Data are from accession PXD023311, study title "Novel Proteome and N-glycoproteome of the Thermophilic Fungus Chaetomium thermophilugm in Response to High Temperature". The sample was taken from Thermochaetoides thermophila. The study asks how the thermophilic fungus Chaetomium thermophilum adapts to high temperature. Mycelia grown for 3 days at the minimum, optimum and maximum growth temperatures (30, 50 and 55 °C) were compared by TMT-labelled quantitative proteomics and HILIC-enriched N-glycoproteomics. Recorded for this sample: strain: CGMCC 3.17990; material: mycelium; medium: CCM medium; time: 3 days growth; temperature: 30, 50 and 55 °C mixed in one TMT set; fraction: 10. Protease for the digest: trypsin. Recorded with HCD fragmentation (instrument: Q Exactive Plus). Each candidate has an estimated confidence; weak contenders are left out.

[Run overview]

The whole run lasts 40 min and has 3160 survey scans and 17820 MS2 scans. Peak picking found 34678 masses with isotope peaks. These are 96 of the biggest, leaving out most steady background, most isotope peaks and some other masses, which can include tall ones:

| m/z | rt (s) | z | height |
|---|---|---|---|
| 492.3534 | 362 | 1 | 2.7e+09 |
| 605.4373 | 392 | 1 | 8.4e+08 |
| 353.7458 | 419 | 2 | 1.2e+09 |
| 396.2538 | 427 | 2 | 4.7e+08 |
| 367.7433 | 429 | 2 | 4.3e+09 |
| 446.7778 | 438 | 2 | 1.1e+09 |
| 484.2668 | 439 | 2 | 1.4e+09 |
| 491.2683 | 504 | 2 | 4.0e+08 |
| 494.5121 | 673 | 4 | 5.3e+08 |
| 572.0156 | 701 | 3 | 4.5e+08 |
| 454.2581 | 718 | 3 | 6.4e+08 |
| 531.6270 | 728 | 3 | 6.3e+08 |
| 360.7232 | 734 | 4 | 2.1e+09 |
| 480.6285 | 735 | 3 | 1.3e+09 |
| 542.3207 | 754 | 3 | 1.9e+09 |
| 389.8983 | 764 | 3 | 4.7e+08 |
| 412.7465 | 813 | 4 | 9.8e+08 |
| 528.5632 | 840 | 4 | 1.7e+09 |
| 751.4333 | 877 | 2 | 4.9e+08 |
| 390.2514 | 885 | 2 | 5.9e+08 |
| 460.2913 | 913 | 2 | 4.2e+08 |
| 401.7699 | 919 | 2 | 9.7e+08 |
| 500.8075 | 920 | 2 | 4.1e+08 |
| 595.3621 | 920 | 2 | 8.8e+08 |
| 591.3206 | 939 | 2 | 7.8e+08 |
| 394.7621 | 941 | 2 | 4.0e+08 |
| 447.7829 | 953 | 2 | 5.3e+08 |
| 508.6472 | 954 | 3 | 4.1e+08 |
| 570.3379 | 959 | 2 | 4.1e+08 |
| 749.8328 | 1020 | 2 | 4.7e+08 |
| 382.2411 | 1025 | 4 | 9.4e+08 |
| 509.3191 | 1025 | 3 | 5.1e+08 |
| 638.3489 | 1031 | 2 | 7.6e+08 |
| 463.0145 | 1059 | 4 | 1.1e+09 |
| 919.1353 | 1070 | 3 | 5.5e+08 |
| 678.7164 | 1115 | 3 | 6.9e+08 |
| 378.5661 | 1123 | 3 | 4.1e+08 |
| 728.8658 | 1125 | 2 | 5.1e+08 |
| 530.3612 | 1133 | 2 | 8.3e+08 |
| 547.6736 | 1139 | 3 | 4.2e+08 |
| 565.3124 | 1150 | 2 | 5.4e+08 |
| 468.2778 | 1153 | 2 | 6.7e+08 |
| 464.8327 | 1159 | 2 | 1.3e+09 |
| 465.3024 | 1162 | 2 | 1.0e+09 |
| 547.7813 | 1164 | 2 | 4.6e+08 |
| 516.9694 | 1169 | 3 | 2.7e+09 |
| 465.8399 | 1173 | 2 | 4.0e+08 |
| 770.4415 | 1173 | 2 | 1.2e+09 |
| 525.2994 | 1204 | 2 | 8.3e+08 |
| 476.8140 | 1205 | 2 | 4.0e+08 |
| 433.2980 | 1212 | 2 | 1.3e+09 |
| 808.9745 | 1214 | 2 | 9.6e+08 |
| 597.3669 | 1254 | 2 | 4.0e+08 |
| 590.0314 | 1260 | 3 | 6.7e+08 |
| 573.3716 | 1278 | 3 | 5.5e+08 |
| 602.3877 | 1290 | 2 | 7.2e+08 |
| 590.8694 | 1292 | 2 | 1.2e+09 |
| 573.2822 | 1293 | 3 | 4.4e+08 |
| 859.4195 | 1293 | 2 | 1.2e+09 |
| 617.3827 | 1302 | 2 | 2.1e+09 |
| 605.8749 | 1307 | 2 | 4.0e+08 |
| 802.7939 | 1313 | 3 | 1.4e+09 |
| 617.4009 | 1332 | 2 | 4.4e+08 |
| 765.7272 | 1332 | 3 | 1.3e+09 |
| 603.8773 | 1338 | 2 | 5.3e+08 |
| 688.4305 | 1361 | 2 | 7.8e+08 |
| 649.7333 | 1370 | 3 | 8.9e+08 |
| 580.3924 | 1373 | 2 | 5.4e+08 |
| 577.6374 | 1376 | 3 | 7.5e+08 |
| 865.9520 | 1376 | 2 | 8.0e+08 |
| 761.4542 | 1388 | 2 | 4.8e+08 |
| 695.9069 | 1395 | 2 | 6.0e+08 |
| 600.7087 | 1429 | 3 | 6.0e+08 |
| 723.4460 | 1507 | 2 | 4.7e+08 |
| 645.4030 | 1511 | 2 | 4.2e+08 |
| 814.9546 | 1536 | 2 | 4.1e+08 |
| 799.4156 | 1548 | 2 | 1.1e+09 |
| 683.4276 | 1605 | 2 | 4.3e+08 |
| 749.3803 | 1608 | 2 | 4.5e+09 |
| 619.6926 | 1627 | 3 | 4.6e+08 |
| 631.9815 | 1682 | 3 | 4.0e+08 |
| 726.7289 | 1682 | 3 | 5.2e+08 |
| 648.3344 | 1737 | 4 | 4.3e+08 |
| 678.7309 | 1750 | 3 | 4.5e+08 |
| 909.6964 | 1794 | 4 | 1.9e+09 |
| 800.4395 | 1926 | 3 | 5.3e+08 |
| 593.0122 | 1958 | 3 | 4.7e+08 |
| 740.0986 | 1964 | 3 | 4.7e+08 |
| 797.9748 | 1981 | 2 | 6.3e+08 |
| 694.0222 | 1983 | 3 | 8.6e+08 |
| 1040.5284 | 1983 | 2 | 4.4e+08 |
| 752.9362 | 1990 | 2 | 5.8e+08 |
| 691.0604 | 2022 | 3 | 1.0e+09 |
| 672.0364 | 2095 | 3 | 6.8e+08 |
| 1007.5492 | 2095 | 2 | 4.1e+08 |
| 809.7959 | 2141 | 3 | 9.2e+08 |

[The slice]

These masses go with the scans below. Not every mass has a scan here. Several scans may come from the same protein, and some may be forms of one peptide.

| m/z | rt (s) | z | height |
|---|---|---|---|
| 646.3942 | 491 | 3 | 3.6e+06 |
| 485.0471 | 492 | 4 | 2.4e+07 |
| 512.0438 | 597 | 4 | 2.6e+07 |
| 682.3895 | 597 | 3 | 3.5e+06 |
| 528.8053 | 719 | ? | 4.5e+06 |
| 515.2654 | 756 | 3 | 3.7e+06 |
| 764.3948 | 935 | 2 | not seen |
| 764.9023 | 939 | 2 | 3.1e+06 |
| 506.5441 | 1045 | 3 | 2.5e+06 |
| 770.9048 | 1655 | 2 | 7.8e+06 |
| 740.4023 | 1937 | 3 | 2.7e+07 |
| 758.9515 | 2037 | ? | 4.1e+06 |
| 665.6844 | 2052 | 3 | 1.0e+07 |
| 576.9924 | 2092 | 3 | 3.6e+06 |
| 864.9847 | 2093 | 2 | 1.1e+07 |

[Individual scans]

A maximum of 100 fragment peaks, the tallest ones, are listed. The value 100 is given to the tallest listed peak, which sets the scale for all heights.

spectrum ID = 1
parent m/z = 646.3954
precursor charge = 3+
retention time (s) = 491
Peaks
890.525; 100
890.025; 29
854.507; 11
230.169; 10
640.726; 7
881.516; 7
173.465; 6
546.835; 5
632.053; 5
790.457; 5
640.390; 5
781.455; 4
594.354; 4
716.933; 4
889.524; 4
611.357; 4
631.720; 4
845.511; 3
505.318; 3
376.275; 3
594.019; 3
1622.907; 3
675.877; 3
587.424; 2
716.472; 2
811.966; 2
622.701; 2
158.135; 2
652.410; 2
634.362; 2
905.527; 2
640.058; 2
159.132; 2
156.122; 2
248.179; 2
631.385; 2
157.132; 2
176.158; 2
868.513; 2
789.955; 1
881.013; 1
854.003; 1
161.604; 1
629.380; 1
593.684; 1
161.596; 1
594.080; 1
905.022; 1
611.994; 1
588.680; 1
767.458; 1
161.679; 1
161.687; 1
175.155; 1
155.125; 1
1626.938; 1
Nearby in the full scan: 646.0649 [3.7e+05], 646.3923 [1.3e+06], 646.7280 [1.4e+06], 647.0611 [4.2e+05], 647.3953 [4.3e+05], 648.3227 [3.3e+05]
Matches:
  [TMT6plex]-K[TMT6plex]EETK[TMT6plex]EEK[TMT6plex]: 0.99
Interpreted peaks:
- tag ion, 230.169
- y1+, 376.275
- y2+, 505.318
- y5++, 546.835
- b1+, 587.424
- y6++, 611.357
- y3+, 634.362
- precursor-H2O+++, 640.390
- precursor-H2O+++ M+1, 640.726
- b5++, 652.410
- y7++, 675.877
- b2+, 716.472
- b6++, 716.933
- b7++, 781.455
- b3+, 845.511

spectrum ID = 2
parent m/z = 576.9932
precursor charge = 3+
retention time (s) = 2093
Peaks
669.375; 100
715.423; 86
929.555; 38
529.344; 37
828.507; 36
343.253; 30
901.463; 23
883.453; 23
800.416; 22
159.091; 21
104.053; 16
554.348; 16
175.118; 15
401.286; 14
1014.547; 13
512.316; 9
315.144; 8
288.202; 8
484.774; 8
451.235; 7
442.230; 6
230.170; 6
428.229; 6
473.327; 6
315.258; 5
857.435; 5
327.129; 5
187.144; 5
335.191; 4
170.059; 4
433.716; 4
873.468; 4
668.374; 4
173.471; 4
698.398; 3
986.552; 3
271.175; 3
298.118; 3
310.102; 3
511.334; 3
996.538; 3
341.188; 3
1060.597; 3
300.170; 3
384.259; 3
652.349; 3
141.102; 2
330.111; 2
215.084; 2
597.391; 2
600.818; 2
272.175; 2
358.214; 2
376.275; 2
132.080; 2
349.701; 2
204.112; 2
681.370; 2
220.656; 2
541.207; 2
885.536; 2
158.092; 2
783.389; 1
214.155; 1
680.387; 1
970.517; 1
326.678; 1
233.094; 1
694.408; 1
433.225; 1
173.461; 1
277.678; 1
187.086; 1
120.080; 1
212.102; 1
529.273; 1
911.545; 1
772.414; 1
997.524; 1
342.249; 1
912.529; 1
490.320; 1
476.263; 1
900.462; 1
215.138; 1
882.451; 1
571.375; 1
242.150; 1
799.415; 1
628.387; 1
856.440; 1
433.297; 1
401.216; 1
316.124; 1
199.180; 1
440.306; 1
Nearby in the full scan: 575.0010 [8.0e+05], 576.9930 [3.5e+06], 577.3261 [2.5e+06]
Matches:
  [TMT6plex]-LPNDMTLWQILR: 0.99
Interpreted peaks:
- Imm-M, 104.053
- y1-NH3+, 158.092
- Imm-W, 159.091
- y1+, 175.118
- int(TL-CO), 187.144
- int(PN), 212.102
- int(QI-CO), 214.155
- int(MT-H2O), 215.084
- int(TL), 215.138
- tag ion, 230.170
- int(MT), 233.094
- int(QI), 242.150
- y2-NH3+, 271.175
- int(LW-CO), 272.175
- y2+, 288.202
- int(LW), 300.170
- int(WQ), 315.144
- a1+, 315.258
- int(PND), 327.129
- b1+, 343.253
- y5-NH3++, 349.701
- y5++, 358.214
- y3-NH3+, 384.259
- int(TLW), 401.216
- y3+, 401.286
- int(LWQ), 428.229
- b2+, 440.306
- y4-H2O+, 511.334
- y4-NH3+, 512.316
- int(TLWQ), 529.273
- y4+, 529.344
- b3+, 554.348
- b4-NH3+, 652.349
- b4+, 669.375
- y5-NH3+, 698.398
- y5+, 715.423
- b5-NH3+, 783.389
- b5+, 800.416
- y6+, 828.507
- a6+, 873.468
- b6-H2O+, 883.453
- b6+, 901.463
- y7-H2O+, 911.545
- y7-NH3+, 912.529
- y7+, 929.555
- a7+, 986.552
- b7-H2O+, 996.538
- b7-NH3+, 997.524
- b7+, 1014.547
- y8+, 1060.597

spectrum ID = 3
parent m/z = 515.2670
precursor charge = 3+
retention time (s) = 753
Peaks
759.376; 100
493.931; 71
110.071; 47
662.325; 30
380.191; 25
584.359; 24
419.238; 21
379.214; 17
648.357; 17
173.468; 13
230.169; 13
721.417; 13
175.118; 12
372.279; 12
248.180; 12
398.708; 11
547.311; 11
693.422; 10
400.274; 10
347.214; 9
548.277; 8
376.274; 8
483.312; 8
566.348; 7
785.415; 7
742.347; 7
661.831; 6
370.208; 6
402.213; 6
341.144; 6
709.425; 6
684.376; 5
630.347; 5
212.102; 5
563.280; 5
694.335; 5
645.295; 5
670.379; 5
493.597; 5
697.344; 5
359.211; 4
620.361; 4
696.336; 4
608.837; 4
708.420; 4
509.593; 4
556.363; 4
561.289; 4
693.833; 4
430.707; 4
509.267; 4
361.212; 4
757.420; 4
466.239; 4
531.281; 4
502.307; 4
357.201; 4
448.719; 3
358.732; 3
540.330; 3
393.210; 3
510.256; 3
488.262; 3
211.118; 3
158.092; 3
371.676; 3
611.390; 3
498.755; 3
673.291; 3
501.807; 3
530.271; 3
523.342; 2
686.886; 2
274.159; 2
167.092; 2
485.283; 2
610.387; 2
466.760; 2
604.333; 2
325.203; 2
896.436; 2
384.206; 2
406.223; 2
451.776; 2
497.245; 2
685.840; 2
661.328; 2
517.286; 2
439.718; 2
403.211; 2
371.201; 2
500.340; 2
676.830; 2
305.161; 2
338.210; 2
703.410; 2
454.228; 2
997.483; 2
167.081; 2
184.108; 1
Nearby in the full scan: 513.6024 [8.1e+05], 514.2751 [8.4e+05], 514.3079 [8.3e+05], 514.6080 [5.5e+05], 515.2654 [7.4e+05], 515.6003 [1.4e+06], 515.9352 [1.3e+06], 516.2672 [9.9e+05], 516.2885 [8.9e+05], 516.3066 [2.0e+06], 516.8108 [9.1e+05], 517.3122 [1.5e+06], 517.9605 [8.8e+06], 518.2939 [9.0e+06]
Matches:
  [TMT6plex]-GIM[Oxidation]THPNEPFR: 0.99
Interpreted peaks:
- Imm-H, 110.071
- y1-NH3+, 158.092
- y1+, 175.118
- int(PN-CO), 184.108
- int(PN), 212.102
- tag ion, 230.169
- y2-NH3+, 305.161
- int(PNE), 341.144
- y6-NH3++, 371.676
- a2+, 372.279
- y6++, 380.191
- b5-H2O++, 384.206
- b5++, 393.210
- b2+, 400.274
- y3-NH3+, 402.213
- y3+, 419.238
- y7-H2O++, 439.718
- y7++, 448.719
- b3-CH4SO+, 483.312
- precursor-CH4SO+++, 493.931
- b7++, 498.755
- precursor-H2O+++, 509.267
- precursor-NH3+++, 509.593
- y4-H2O+, 530.271
- b3+, 547.311
- y4+, 548.277
- b8++, 563.280
- b4-CH4SO+, 584.359
- a4+, 620.361
- b4-H2O+, 630.347
- y5-NH3+, 645.295
- b4+, 648.357
- y5+, 662.325
- b10-NH3++, 676.830
- b5-CH4SO+, 721.417
- y6-NH3+, 742.347
- a5+, 757.420
- y6+, 759.376
- b5+, 785.415
- y7+, 896.436
- y8+, 997.483

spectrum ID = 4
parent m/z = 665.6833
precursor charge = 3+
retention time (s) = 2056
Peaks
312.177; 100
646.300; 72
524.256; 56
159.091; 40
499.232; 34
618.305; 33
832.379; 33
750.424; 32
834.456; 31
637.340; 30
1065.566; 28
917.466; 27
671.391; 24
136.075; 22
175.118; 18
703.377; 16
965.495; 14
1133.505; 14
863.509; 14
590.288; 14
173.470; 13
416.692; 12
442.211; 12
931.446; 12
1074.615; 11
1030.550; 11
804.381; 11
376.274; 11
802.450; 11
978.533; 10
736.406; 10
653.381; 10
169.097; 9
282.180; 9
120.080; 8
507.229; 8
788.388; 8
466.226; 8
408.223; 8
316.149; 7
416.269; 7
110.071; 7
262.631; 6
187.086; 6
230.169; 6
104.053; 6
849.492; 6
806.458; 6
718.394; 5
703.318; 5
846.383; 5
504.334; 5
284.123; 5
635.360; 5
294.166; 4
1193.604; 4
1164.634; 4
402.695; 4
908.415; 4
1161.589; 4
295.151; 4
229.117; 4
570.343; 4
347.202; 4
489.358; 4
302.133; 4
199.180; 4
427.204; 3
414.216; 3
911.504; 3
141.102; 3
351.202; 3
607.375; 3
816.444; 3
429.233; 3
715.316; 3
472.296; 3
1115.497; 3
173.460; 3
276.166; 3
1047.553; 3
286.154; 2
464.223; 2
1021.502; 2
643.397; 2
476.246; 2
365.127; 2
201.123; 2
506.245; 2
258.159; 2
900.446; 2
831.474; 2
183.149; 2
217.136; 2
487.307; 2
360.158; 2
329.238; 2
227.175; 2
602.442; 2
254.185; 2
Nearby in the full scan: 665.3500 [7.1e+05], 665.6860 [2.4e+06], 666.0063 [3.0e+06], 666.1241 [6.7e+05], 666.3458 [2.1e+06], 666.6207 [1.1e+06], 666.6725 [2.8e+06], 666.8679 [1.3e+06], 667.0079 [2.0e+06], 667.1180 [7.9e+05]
Matches:
  [TMT6plex]-VSPGTYMIDVLNEATR: 0.99
Interpreted peaks:
- Imm-M, 104.053
- Imm-Y, 136.075
- y1+, 175.118
- tag ion, 230.169
- y2-H2O+, 258.159
- y2+, 276.166
- int(EAT-H2O), 284.123
- int(EAT), 302.133
- b1+, 329.238
- y3+, 347.202
- int(MID), 360.158
- b2+, 416.269
- y4+, 476.246
- b4+, 570.343
- y5+, 590.288
- a5+, 643.397
- b5-H2O+, 653.381
- b5+, 671.391
- y6+, 703.377
- a6+, 806.458
- b6-H2O+, 816.444
- b6+, 834.456
- y8-NH3+, 900.446
- y8+, 917.466
- b7+, 965.495
- y9+, 1030.550
- y10+, 1161.589
- b9+, 1193.604

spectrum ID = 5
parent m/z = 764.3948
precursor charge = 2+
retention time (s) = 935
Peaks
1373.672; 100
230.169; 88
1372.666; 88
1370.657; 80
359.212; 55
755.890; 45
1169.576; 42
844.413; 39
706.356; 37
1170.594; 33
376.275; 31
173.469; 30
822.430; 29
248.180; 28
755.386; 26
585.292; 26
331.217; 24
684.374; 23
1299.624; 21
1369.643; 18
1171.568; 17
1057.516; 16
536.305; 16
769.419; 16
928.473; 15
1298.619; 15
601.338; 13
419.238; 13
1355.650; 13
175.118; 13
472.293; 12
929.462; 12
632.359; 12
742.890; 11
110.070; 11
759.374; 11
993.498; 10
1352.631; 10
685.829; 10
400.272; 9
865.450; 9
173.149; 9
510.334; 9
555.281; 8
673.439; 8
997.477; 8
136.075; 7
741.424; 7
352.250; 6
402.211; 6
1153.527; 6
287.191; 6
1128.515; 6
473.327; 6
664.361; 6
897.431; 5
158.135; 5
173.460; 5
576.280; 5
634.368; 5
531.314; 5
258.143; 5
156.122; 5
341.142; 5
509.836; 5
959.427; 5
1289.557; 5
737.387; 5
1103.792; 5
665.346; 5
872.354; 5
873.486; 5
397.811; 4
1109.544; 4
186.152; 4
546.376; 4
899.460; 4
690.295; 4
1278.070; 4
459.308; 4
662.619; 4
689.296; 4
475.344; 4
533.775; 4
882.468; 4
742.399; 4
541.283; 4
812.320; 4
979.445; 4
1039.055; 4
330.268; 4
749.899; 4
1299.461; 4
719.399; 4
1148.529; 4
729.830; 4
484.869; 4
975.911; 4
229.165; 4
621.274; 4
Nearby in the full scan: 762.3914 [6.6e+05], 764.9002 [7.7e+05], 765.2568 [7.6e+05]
Relative to scan 3, this peptide measures about 16.00 Da lighter. Shared peaks include that scan's b2+, y1+, y3+, y6+ and y8+. Moved by the same mass, divided by the ion's charge: scan 3's b3+ to 531.314, b4+ to 632.359, b5+ to 769.419, b8++ to 555.281.
Matches:
  [TMT6plex]-GIMTHPNEPFR: 0.90
Interpreted peaks:
- Imm-H, 110.070
- y1+, 175.118
- tag ion, 230.169
- b1+, 287.191
- b2+, 400.272
- y3-NH3+, 402.211
- y3+, 419.238
- b3+, 531.314
- b8++, 555.281
- b4+, 632.359
- a5+, 741.424
- precursor-H2O++, 755.386
- precursor-NH3++, 755.890
- y6+, 759.374
- b5+, 769.419
- y8+, 997.477
- b8+, 1109.544
- y9+, 1128.515

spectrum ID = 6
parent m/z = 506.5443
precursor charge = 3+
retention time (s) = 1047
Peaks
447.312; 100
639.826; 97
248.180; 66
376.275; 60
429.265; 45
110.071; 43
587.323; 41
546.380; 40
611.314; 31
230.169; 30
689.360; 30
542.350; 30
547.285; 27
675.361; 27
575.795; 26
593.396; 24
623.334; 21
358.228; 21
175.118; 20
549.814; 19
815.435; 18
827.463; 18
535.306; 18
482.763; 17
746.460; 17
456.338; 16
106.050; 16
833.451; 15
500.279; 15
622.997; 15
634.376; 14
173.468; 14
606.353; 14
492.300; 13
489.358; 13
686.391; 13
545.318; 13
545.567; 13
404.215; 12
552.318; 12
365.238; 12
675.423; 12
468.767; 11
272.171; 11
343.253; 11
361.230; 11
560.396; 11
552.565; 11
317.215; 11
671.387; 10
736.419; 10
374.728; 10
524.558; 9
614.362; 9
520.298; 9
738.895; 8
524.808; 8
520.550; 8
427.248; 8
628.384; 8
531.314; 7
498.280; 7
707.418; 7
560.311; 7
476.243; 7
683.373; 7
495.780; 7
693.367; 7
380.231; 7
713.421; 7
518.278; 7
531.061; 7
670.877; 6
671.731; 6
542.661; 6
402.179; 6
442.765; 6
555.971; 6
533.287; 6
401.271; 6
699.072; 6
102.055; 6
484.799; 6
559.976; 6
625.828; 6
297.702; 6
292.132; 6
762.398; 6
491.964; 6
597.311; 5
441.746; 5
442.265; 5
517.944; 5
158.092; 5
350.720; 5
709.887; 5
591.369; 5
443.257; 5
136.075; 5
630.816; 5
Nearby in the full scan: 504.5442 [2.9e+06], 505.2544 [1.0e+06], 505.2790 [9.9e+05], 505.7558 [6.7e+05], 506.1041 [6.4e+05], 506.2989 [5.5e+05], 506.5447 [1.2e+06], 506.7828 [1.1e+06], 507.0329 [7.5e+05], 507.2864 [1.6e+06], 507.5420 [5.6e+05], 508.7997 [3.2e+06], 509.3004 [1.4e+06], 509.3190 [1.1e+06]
Matches: no peptide assigned

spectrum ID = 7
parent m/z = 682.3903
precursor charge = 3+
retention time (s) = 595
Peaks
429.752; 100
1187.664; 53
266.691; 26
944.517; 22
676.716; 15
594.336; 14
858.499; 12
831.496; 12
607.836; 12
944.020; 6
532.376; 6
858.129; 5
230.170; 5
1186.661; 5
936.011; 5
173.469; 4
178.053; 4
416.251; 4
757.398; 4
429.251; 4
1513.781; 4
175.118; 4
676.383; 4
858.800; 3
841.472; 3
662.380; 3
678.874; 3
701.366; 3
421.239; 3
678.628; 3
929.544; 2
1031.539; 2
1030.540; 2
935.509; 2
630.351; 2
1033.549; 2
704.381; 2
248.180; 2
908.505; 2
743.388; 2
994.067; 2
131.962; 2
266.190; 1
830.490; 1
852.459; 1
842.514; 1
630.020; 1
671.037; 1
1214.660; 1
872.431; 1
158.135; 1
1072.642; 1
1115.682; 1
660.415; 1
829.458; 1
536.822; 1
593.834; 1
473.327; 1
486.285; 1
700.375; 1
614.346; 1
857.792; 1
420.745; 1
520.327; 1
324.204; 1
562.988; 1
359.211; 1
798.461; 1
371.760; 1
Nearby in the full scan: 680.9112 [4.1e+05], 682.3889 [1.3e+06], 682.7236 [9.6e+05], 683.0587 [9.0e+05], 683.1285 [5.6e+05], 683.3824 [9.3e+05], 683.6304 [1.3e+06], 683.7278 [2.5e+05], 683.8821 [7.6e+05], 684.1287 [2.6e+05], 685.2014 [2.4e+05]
Matches:
  [TMT6plex]-EK[TMT6plex]DLQDPNDK[TMT6plex]R: 0.99
Interpreted peaks:
- y1+, 175.118
- tag ion, 230.170
- y2++, 266.691
- y3++, 324.204
- b1+, 359.211
- b3++, 416.251
- y5-H2O++, 420.745
- y5-NH3++, 421.239
- y5++, 429.752
- y2+, 532.376
- b5++, 536.822
- y10+++, 562.988
- b6++, 594.336
- y8++, 607.836
- precursor-H2O+++, 676.383
- precursor-NH3+++, 676.716
- b9++, 757.398
- b3+, 831.496
- y5-NH3+, 841.472
- y5+, 858.499
- b5+, 1072.642
- b6+, 1187.664
- y8+, 1214.660
- b9+, 1513.781

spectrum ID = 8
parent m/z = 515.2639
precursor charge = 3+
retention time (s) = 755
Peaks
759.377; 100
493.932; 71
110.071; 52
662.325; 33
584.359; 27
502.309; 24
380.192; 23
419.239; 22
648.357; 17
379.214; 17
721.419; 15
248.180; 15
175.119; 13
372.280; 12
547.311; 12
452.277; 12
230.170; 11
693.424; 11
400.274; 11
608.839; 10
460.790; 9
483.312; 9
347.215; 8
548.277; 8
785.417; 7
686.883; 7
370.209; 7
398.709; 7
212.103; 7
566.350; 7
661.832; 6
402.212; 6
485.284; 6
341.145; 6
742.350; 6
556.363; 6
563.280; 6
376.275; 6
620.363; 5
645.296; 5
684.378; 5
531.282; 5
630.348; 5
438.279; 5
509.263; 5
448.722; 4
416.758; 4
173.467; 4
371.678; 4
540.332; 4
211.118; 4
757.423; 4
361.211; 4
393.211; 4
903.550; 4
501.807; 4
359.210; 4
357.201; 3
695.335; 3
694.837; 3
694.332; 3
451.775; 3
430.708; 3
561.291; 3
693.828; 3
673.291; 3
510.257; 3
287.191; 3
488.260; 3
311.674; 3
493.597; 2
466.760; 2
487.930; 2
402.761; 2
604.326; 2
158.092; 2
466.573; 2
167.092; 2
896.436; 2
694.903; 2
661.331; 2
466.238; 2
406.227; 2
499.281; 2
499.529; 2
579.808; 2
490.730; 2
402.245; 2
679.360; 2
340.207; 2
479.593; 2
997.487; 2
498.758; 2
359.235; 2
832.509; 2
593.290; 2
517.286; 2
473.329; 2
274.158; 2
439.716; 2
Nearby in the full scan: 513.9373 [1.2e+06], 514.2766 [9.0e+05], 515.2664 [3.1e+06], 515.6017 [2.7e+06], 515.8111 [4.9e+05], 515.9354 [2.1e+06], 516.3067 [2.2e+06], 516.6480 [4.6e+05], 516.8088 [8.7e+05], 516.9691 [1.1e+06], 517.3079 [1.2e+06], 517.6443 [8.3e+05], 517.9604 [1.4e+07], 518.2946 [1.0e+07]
Same precursor as scan 3 and at about the same time. The peaks in common include that scan's y3+, y4+, y5+, y6+, y6++, y7+, y7++ and y8+.
Matches:
  [TMT6plex]-GIM[Oxidation]THPNEPFR: 0.90
Interpreted peaks:
- Imm-H, 110.071
- y1-NH3+, 158.092
- y1+, 175.119
- int(PN), 212.103
- tag ion, 230.170
- b1+, 287.191
- int(PNE), 341.145
- y6-NH3++, 371.678
- a2+, 372.280
- y6++, 380.192
- b5++, 393.211
- b2+, 400.274
- y3-NH3+, 402.212
- y3+, 419.239
- y7-H2O++, 439.716
- y7++, 448.722
- b3-CH4SO+, 483.312
- y8-NH3++, 490.730
- precursor-CH4SO+++, 493.932
- b7++, 498.758
- precursor-H2O+++, 509.263
- b3+, 547.311
- y4+, 548.277
- b8++, 563.280
- b4-CH4SO+, 584.359
- a4+, 620.363
- b4-H2O+, 630.348
- y5-NH3+, 645.296
- b4+, 648.357
- y5+, 662.325
- b5-CH4SO+, 721.419
- y6-NH3+, 742.350
- a5+, 757.423
- y6+, 759.377
- b5+, 785.417
- y7+, 896.436
- y8+, 997.487

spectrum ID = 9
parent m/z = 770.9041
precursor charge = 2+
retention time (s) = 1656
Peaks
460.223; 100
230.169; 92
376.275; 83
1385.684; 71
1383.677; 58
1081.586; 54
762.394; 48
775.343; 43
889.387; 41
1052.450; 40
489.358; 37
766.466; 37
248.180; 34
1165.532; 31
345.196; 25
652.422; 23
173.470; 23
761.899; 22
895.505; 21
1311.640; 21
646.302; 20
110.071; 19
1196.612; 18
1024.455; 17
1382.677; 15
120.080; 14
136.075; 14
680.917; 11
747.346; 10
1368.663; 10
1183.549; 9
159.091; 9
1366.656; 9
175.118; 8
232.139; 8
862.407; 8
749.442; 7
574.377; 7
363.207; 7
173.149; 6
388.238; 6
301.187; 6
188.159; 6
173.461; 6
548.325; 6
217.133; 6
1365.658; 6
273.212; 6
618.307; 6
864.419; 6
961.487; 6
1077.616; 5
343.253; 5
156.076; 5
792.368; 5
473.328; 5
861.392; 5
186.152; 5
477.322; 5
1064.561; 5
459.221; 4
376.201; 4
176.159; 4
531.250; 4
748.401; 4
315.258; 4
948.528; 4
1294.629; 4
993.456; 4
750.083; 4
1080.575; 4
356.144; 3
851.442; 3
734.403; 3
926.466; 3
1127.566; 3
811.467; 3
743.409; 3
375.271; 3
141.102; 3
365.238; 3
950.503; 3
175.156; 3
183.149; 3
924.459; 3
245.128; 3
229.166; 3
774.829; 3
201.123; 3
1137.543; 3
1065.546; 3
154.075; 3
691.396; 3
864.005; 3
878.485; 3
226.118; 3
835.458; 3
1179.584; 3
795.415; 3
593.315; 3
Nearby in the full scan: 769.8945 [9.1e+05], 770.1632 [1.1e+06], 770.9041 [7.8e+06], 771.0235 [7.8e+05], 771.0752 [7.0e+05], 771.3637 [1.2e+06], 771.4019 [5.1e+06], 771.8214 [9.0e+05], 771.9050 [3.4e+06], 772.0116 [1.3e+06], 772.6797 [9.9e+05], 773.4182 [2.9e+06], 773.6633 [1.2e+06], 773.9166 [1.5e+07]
Matches:
  [TMT6plex]-DDWENYLK[TMT6plex]: 0.99
Interpreted peaks:
- Imm-Y, 136.075
- Imm-W, 159.091
- tag ion, 230.169
- b1+, 345.196
- y1+, 376.275
- b2+, 460.223
- y2+, 489.358
- a3+, 618.307
- b3+, 646.302
- y3+, 652.422
- a4+, 747.346
- y4-NH3+, 749.442
- precursor-H2O++, 761.899
- precursor-NH3++, 762.394
- y4+, 766.466
- b4+, 775.343
- a5+, 861.392
- y5-NH3+, 878.485
- b5+, 889.387
- y5+, 895.505
- a6+, 1024.455
- b6+, 1052.450
- y6-NH3+, 1064.561
- y6+, 1081.586
- a7+, 1137.543
- b7+, 1165.532
- y7-NH3+, 1179.584
- y7+, 1196.612

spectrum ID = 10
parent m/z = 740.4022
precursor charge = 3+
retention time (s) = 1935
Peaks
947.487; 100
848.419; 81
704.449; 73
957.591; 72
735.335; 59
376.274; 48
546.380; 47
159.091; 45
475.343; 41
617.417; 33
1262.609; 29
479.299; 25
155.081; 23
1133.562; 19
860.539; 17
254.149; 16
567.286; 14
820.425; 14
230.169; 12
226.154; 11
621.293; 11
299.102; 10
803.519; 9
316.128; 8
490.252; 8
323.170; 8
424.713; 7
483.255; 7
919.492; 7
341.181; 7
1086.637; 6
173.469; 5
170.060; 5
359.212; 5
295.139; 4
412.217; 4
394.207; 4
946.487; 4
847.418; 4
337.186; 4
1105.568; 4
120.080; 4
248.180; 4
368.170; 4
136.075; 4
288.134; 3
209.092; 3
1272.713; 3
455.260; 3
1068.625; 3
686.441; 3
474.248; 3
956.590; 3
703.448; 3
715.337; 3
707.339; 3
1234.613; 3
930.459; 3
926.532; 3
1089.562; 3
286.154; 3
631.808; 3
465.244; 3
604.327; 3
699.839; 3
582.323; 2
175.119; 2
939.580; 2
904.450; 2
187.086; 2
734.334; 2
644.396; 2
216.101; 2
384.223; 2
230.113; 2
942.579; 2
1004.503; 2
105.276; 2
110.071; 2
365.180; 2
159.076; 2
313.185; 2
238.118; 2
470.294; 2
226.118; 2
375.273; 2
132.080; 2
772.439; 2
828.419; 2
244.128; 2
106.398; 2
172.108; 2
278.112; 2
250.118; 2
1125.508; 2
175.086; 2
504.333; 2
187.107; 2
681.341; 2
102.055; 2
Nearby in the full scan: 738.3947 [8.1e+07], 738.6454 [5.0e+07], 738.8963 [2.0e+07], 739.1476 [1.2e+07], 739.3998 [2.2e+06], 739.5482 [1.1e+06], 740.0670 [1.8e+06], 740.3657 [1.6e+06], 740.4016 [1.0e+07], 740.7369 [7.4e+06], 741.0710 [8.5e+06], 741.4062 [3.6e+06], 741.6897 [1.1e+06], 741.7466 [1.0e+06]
Matches:
  [TMT6plex]-EMMNLVWEPGVSAAVK[TMT6plex]: 0.99
Interpreted peaks:
- Imm-E, 102.055
- int(PG), 155.081
- int(SA), 159.076
- Imm-W, 159.091
- int(VS), 187.107
- int(GVS-H2O), 226.118
- int(SAA), 230.113
- tag ion, 230.169
- int(GVS), 244.128
- int(PGV), 254.149
- int(VW), 286.154
- int(WE-CO), 288.134
- int(WE), 316.128
- int(PGVS), 341.181
- b1+, 359.212
- y1+, 376.274
- int(PGVSA), 412.217
- y8-H2O++, 470.294
- y2+, 475.343
- y8++, 479.299
- int(PGVSAA), 483.255
- b2+, 490.252
- y3+, 546.380
- y4+, 617.417
- b3+, 621.293
- y5-H2O+, 686.441
- y5+, 704.449
- a4+, 707.339
- b4+, 735.335
- y6+, 803.519
- a5+, 820.425
- b5+, 848.419
- y7+, 860.539
- a6+, 919.492
- b6-NH3+, 930.459
- y8-H2O+, 939.580
- b6+, 947.487
- y8+, 957.591
- y9-H2O+, 1068.625
- y9+, 1086.637
- a7+, 1105.568
- b7+, 1133.562
- a8+, 1234.613
- b8+, 1262.609
- y10+, 1272.713

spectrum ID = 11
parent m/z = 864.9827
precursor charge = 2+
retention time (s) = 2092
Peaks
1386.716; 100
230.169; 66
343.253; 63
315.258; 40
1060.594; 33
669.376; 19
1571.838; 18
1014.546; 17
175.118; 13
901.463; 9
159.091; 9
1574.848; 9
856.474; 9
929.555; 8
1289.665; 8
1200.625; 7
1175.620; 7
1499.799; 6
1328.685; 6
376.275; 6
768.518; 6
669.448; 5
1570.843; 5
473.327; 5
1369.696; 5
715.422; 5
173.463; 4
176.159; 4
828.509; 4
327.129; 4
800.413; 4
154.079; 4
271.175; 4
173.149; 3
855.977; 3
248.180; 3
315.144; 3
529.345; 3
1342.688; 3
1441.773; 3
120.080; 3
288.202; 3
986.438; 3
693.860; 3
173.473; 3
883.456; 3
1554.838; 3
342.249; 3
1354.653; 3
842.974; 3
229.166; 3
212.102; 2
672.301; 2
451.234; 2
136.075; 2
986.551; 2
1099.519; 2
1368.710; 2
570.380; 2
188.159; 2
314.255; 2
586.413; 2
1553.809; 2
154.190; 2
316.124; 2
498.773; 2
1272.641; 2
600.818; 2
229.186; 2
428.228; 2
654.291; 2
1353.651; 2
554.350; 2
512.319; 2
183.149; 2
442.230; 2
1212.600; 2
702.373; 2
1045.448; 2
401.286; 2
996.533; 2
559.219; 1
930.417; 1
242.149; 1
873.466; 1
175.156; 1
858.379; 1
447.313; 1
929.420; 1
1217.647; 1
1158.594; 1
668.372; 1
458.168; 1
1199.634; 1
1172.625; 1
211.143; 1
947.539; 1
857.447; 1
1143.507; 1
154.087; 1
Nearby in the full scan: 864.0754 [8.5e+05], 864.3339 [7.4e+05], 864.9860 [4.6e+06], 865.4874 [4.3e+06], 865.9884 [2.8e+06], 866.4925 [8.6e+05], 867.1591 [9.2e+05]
Same neutral mass as scan 2, at another charge and at about the same time. The peaks in common include that scan's y1+, y2+, y3+, y4+, y5+, y6+, y7+ and y8+.
Matches:
  [TMT6plex]-LPNDMTLWQILR: 0.99
Interpreted peaks:
- Imm-W, 159.091
- y1+, 175.118
- int(PN), 212.102
- tag ion, 230.169
- int(QI), 242.149
- y2-NH3+, 271.175
- y2+, 288.202
- int(WQ), 315.144
- a1+, 315.258
- int(PND), 327.129
- b1+, 343.253
- y3+, 401.286
- int(LWQ), 428.228
- int(PNDM), 458.168
- y4-NH3+, 512.319
- y4+, 529.345
- b3+, 554.350
- int(PNDMT), 559.219
- b4+, 669.376
- int(PNDMTL), 672.301
- y11++, 693.860
- y5+, 715.422
- b5+, 800.413
- y6+, 828.509
- precursor-H2O++, 855.977
- precursor-NH3++, 856.474
- a6+, 873.466
- b6-H2O+, 883.456
- b6+, 901.463
- y7+, 929.555
- a7+, 986.551
- b7-H2O+, 996.533
- b7+, 1014.546
- y8+, 1060.594
- y9-NH3+, 1158.594
- a8+, 1172.625
- y9+, 1175.620
- b8+, 1200.625
- y10-NH3+, 1272.641
- y10+, 1289.665
- b9+, 1328.685
- y11-H2O+, 1368.710
- y11-NH3+, 1369.696
- y11+, 1386.716
- b10+, 1441.773
- b11+, 1554.838

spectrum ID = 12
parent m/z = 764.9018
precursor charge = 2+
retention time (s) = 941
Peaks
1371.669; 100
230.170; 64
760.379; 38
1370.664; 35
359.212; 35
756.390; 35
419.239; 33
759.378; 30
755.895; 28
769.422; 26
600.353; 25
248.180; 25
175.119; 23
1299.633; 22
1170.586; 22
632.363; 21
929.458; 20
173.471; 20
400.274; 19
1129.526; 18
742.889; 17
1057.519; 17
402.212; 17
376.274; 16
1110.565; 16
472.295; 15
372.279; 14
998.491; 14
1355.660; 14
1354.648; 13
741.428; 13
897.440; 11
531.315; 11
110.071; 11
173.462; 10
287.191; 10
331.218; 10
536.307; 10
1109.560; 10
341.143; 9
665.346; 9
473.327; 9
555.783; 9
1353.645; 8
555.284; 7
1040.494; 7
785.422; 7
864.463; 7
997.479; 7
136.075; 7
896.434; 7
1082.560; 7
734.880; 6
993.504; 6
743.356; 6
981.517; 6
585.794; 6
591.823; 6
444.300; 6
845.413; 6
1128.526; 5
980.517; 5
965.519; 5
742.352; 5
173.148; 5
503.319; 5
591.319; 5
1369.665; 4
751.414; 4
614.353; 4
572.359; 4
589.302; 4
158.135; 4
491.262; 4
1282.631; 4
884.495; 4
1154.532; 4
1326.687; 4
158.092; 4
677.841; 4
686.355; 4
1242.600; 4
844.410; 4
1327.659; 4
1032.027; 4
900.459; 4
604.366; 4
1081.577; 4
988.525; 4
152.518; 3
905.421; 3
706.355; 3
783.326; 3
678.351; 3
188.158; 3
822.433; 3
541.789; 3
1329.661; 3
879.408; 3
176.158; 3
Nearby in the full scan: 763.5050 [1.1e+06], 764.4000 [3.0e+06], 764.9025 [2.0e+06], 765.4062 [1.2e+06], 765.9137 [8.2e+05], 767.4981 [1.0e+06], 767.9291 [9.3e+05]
Matches:
  [TMT6plex]-GIMTHPNEPFR via the M+1 peak: 0.99
Interpreted peaks:
- Imm-H, 110.071
- y1-NH3+, 158.092
- y1+, 175.119
- tag ion, 230.170
- b1+, 287.191
- int(PNE), 341.143
- a2+, 372.279
- b2+, 400.274
- y3-NH3+, 402.212
- y3+, 419.239
- a3+, 503.319
- b3+, 531.315
- b8++, 555.284
- b8++ M+1, 555.783
- a4+, 604.366
- b4-H2O+, 614.353
- b4+, 632.363
- a5+, 741.428
- y6-NH3+, 742.352
- y6-NH3+ M+1, 743.356
- b5-H2O+, 751.414
- y6+, 759.378
- y6+ M+1, 760.379
- b5+, 769.422
- y7-NH3+, 879.408
- y7+, 896.434
- y7+ M+1, 897.440
- b7+, 980.517
- b7+ M+1, 981.517
- y8+, 997.479
- b8+, 1109.560
- b8+ M+1, 1110.565
- y9+, 1128.526
- y9+ M+1, 1129.526

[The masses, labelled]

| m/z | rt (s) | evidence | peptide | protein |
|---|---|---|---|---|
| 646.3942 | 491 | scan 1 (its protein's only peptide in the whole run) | [TMT6plex]-K[TMT6plex]EETK[TMT6plex]EEK[TMT6plex] | Uncharacterized protein (G0S9G5) (rests on one peptide) |
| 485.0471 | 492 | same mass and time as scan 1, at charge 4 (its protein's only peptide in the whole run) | [TMT6plex]-K[TMT6plex]EETK[TMT6plex]EEK[TMT6plex] | Uncharacterized protein (G0S9G5) (rests on one peptide) |
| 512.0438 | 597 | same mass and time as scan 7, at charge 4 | [TMT6plex]-EK[TMT6plex]DLQDPNDK[TMT6plex]R | DM2 domain-containing protein (G0RXT4) |
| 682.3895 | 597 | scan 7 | [TMT6plex]-EK[TMT6plex]DLQDPNDK[TMT6plex]R | DM2 domain-containing protein (G0RXT4) |
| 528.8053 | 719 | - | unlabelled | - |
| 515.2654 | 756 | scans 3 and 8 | [TMT6plex]-GIM[Oxidation]THPNEPFR | TUG ubiquitin-like domain-containing protein (G0SBN2) |
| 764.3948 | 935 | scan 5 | [TMT6plex]-GIMTHPNEPFR | TUG ubiquitin-like domain-containing protein (G0SBN2) |
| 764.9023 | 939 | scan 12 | [TMT6plex]-GIMTHPNEPFR via the M+1 peak | TUG ubiquitin-like domain-containing protein (G0SBN2) |
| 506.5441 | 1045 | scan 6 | unlabelled | - |
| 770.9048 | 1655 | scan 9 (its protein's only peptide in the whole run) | [TMT6plex]-DDWENYLK[TMT6plex] | Transcription initiation factor IIF subunit beta (G0RZM2) (rests on one peptide) |
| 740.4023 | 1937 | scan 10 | [TMT6plex]-EMMNLVWEPGVSAAVK[TMT6plex] | TUG ubiquitin-like domain-containing protein (G0SBN2) |
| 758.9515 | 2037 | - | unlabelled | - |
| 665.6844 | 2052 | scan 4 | [TMT6plex]-VSPGTYMIDVLNEATR | TUG ubiquitin-like domain-containing protein (G0SBN2) |
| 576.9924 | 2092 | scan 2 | [TMT6plex]-LPNDMTLWQILR | TUG ubiquitin-like domain-containing protein (G0SBN2) |
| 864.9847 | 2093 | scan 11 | [TMT6plex]-LPNDMTLWQILR | TUG ubiquitin-like domain-containing protein (G0SBN2) |

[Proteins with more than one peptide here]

- Scans 2, 3, 4, 5, 8, 10, 11 and 12: 4 peptides of TUG ubiquitin-like domain-containing protein (CTHT_0054180, G0SBN2, Chaetomium thermophilum). These scans cover residues 19-34, 96-107, 343-353 and 382-397 of its 474 residues.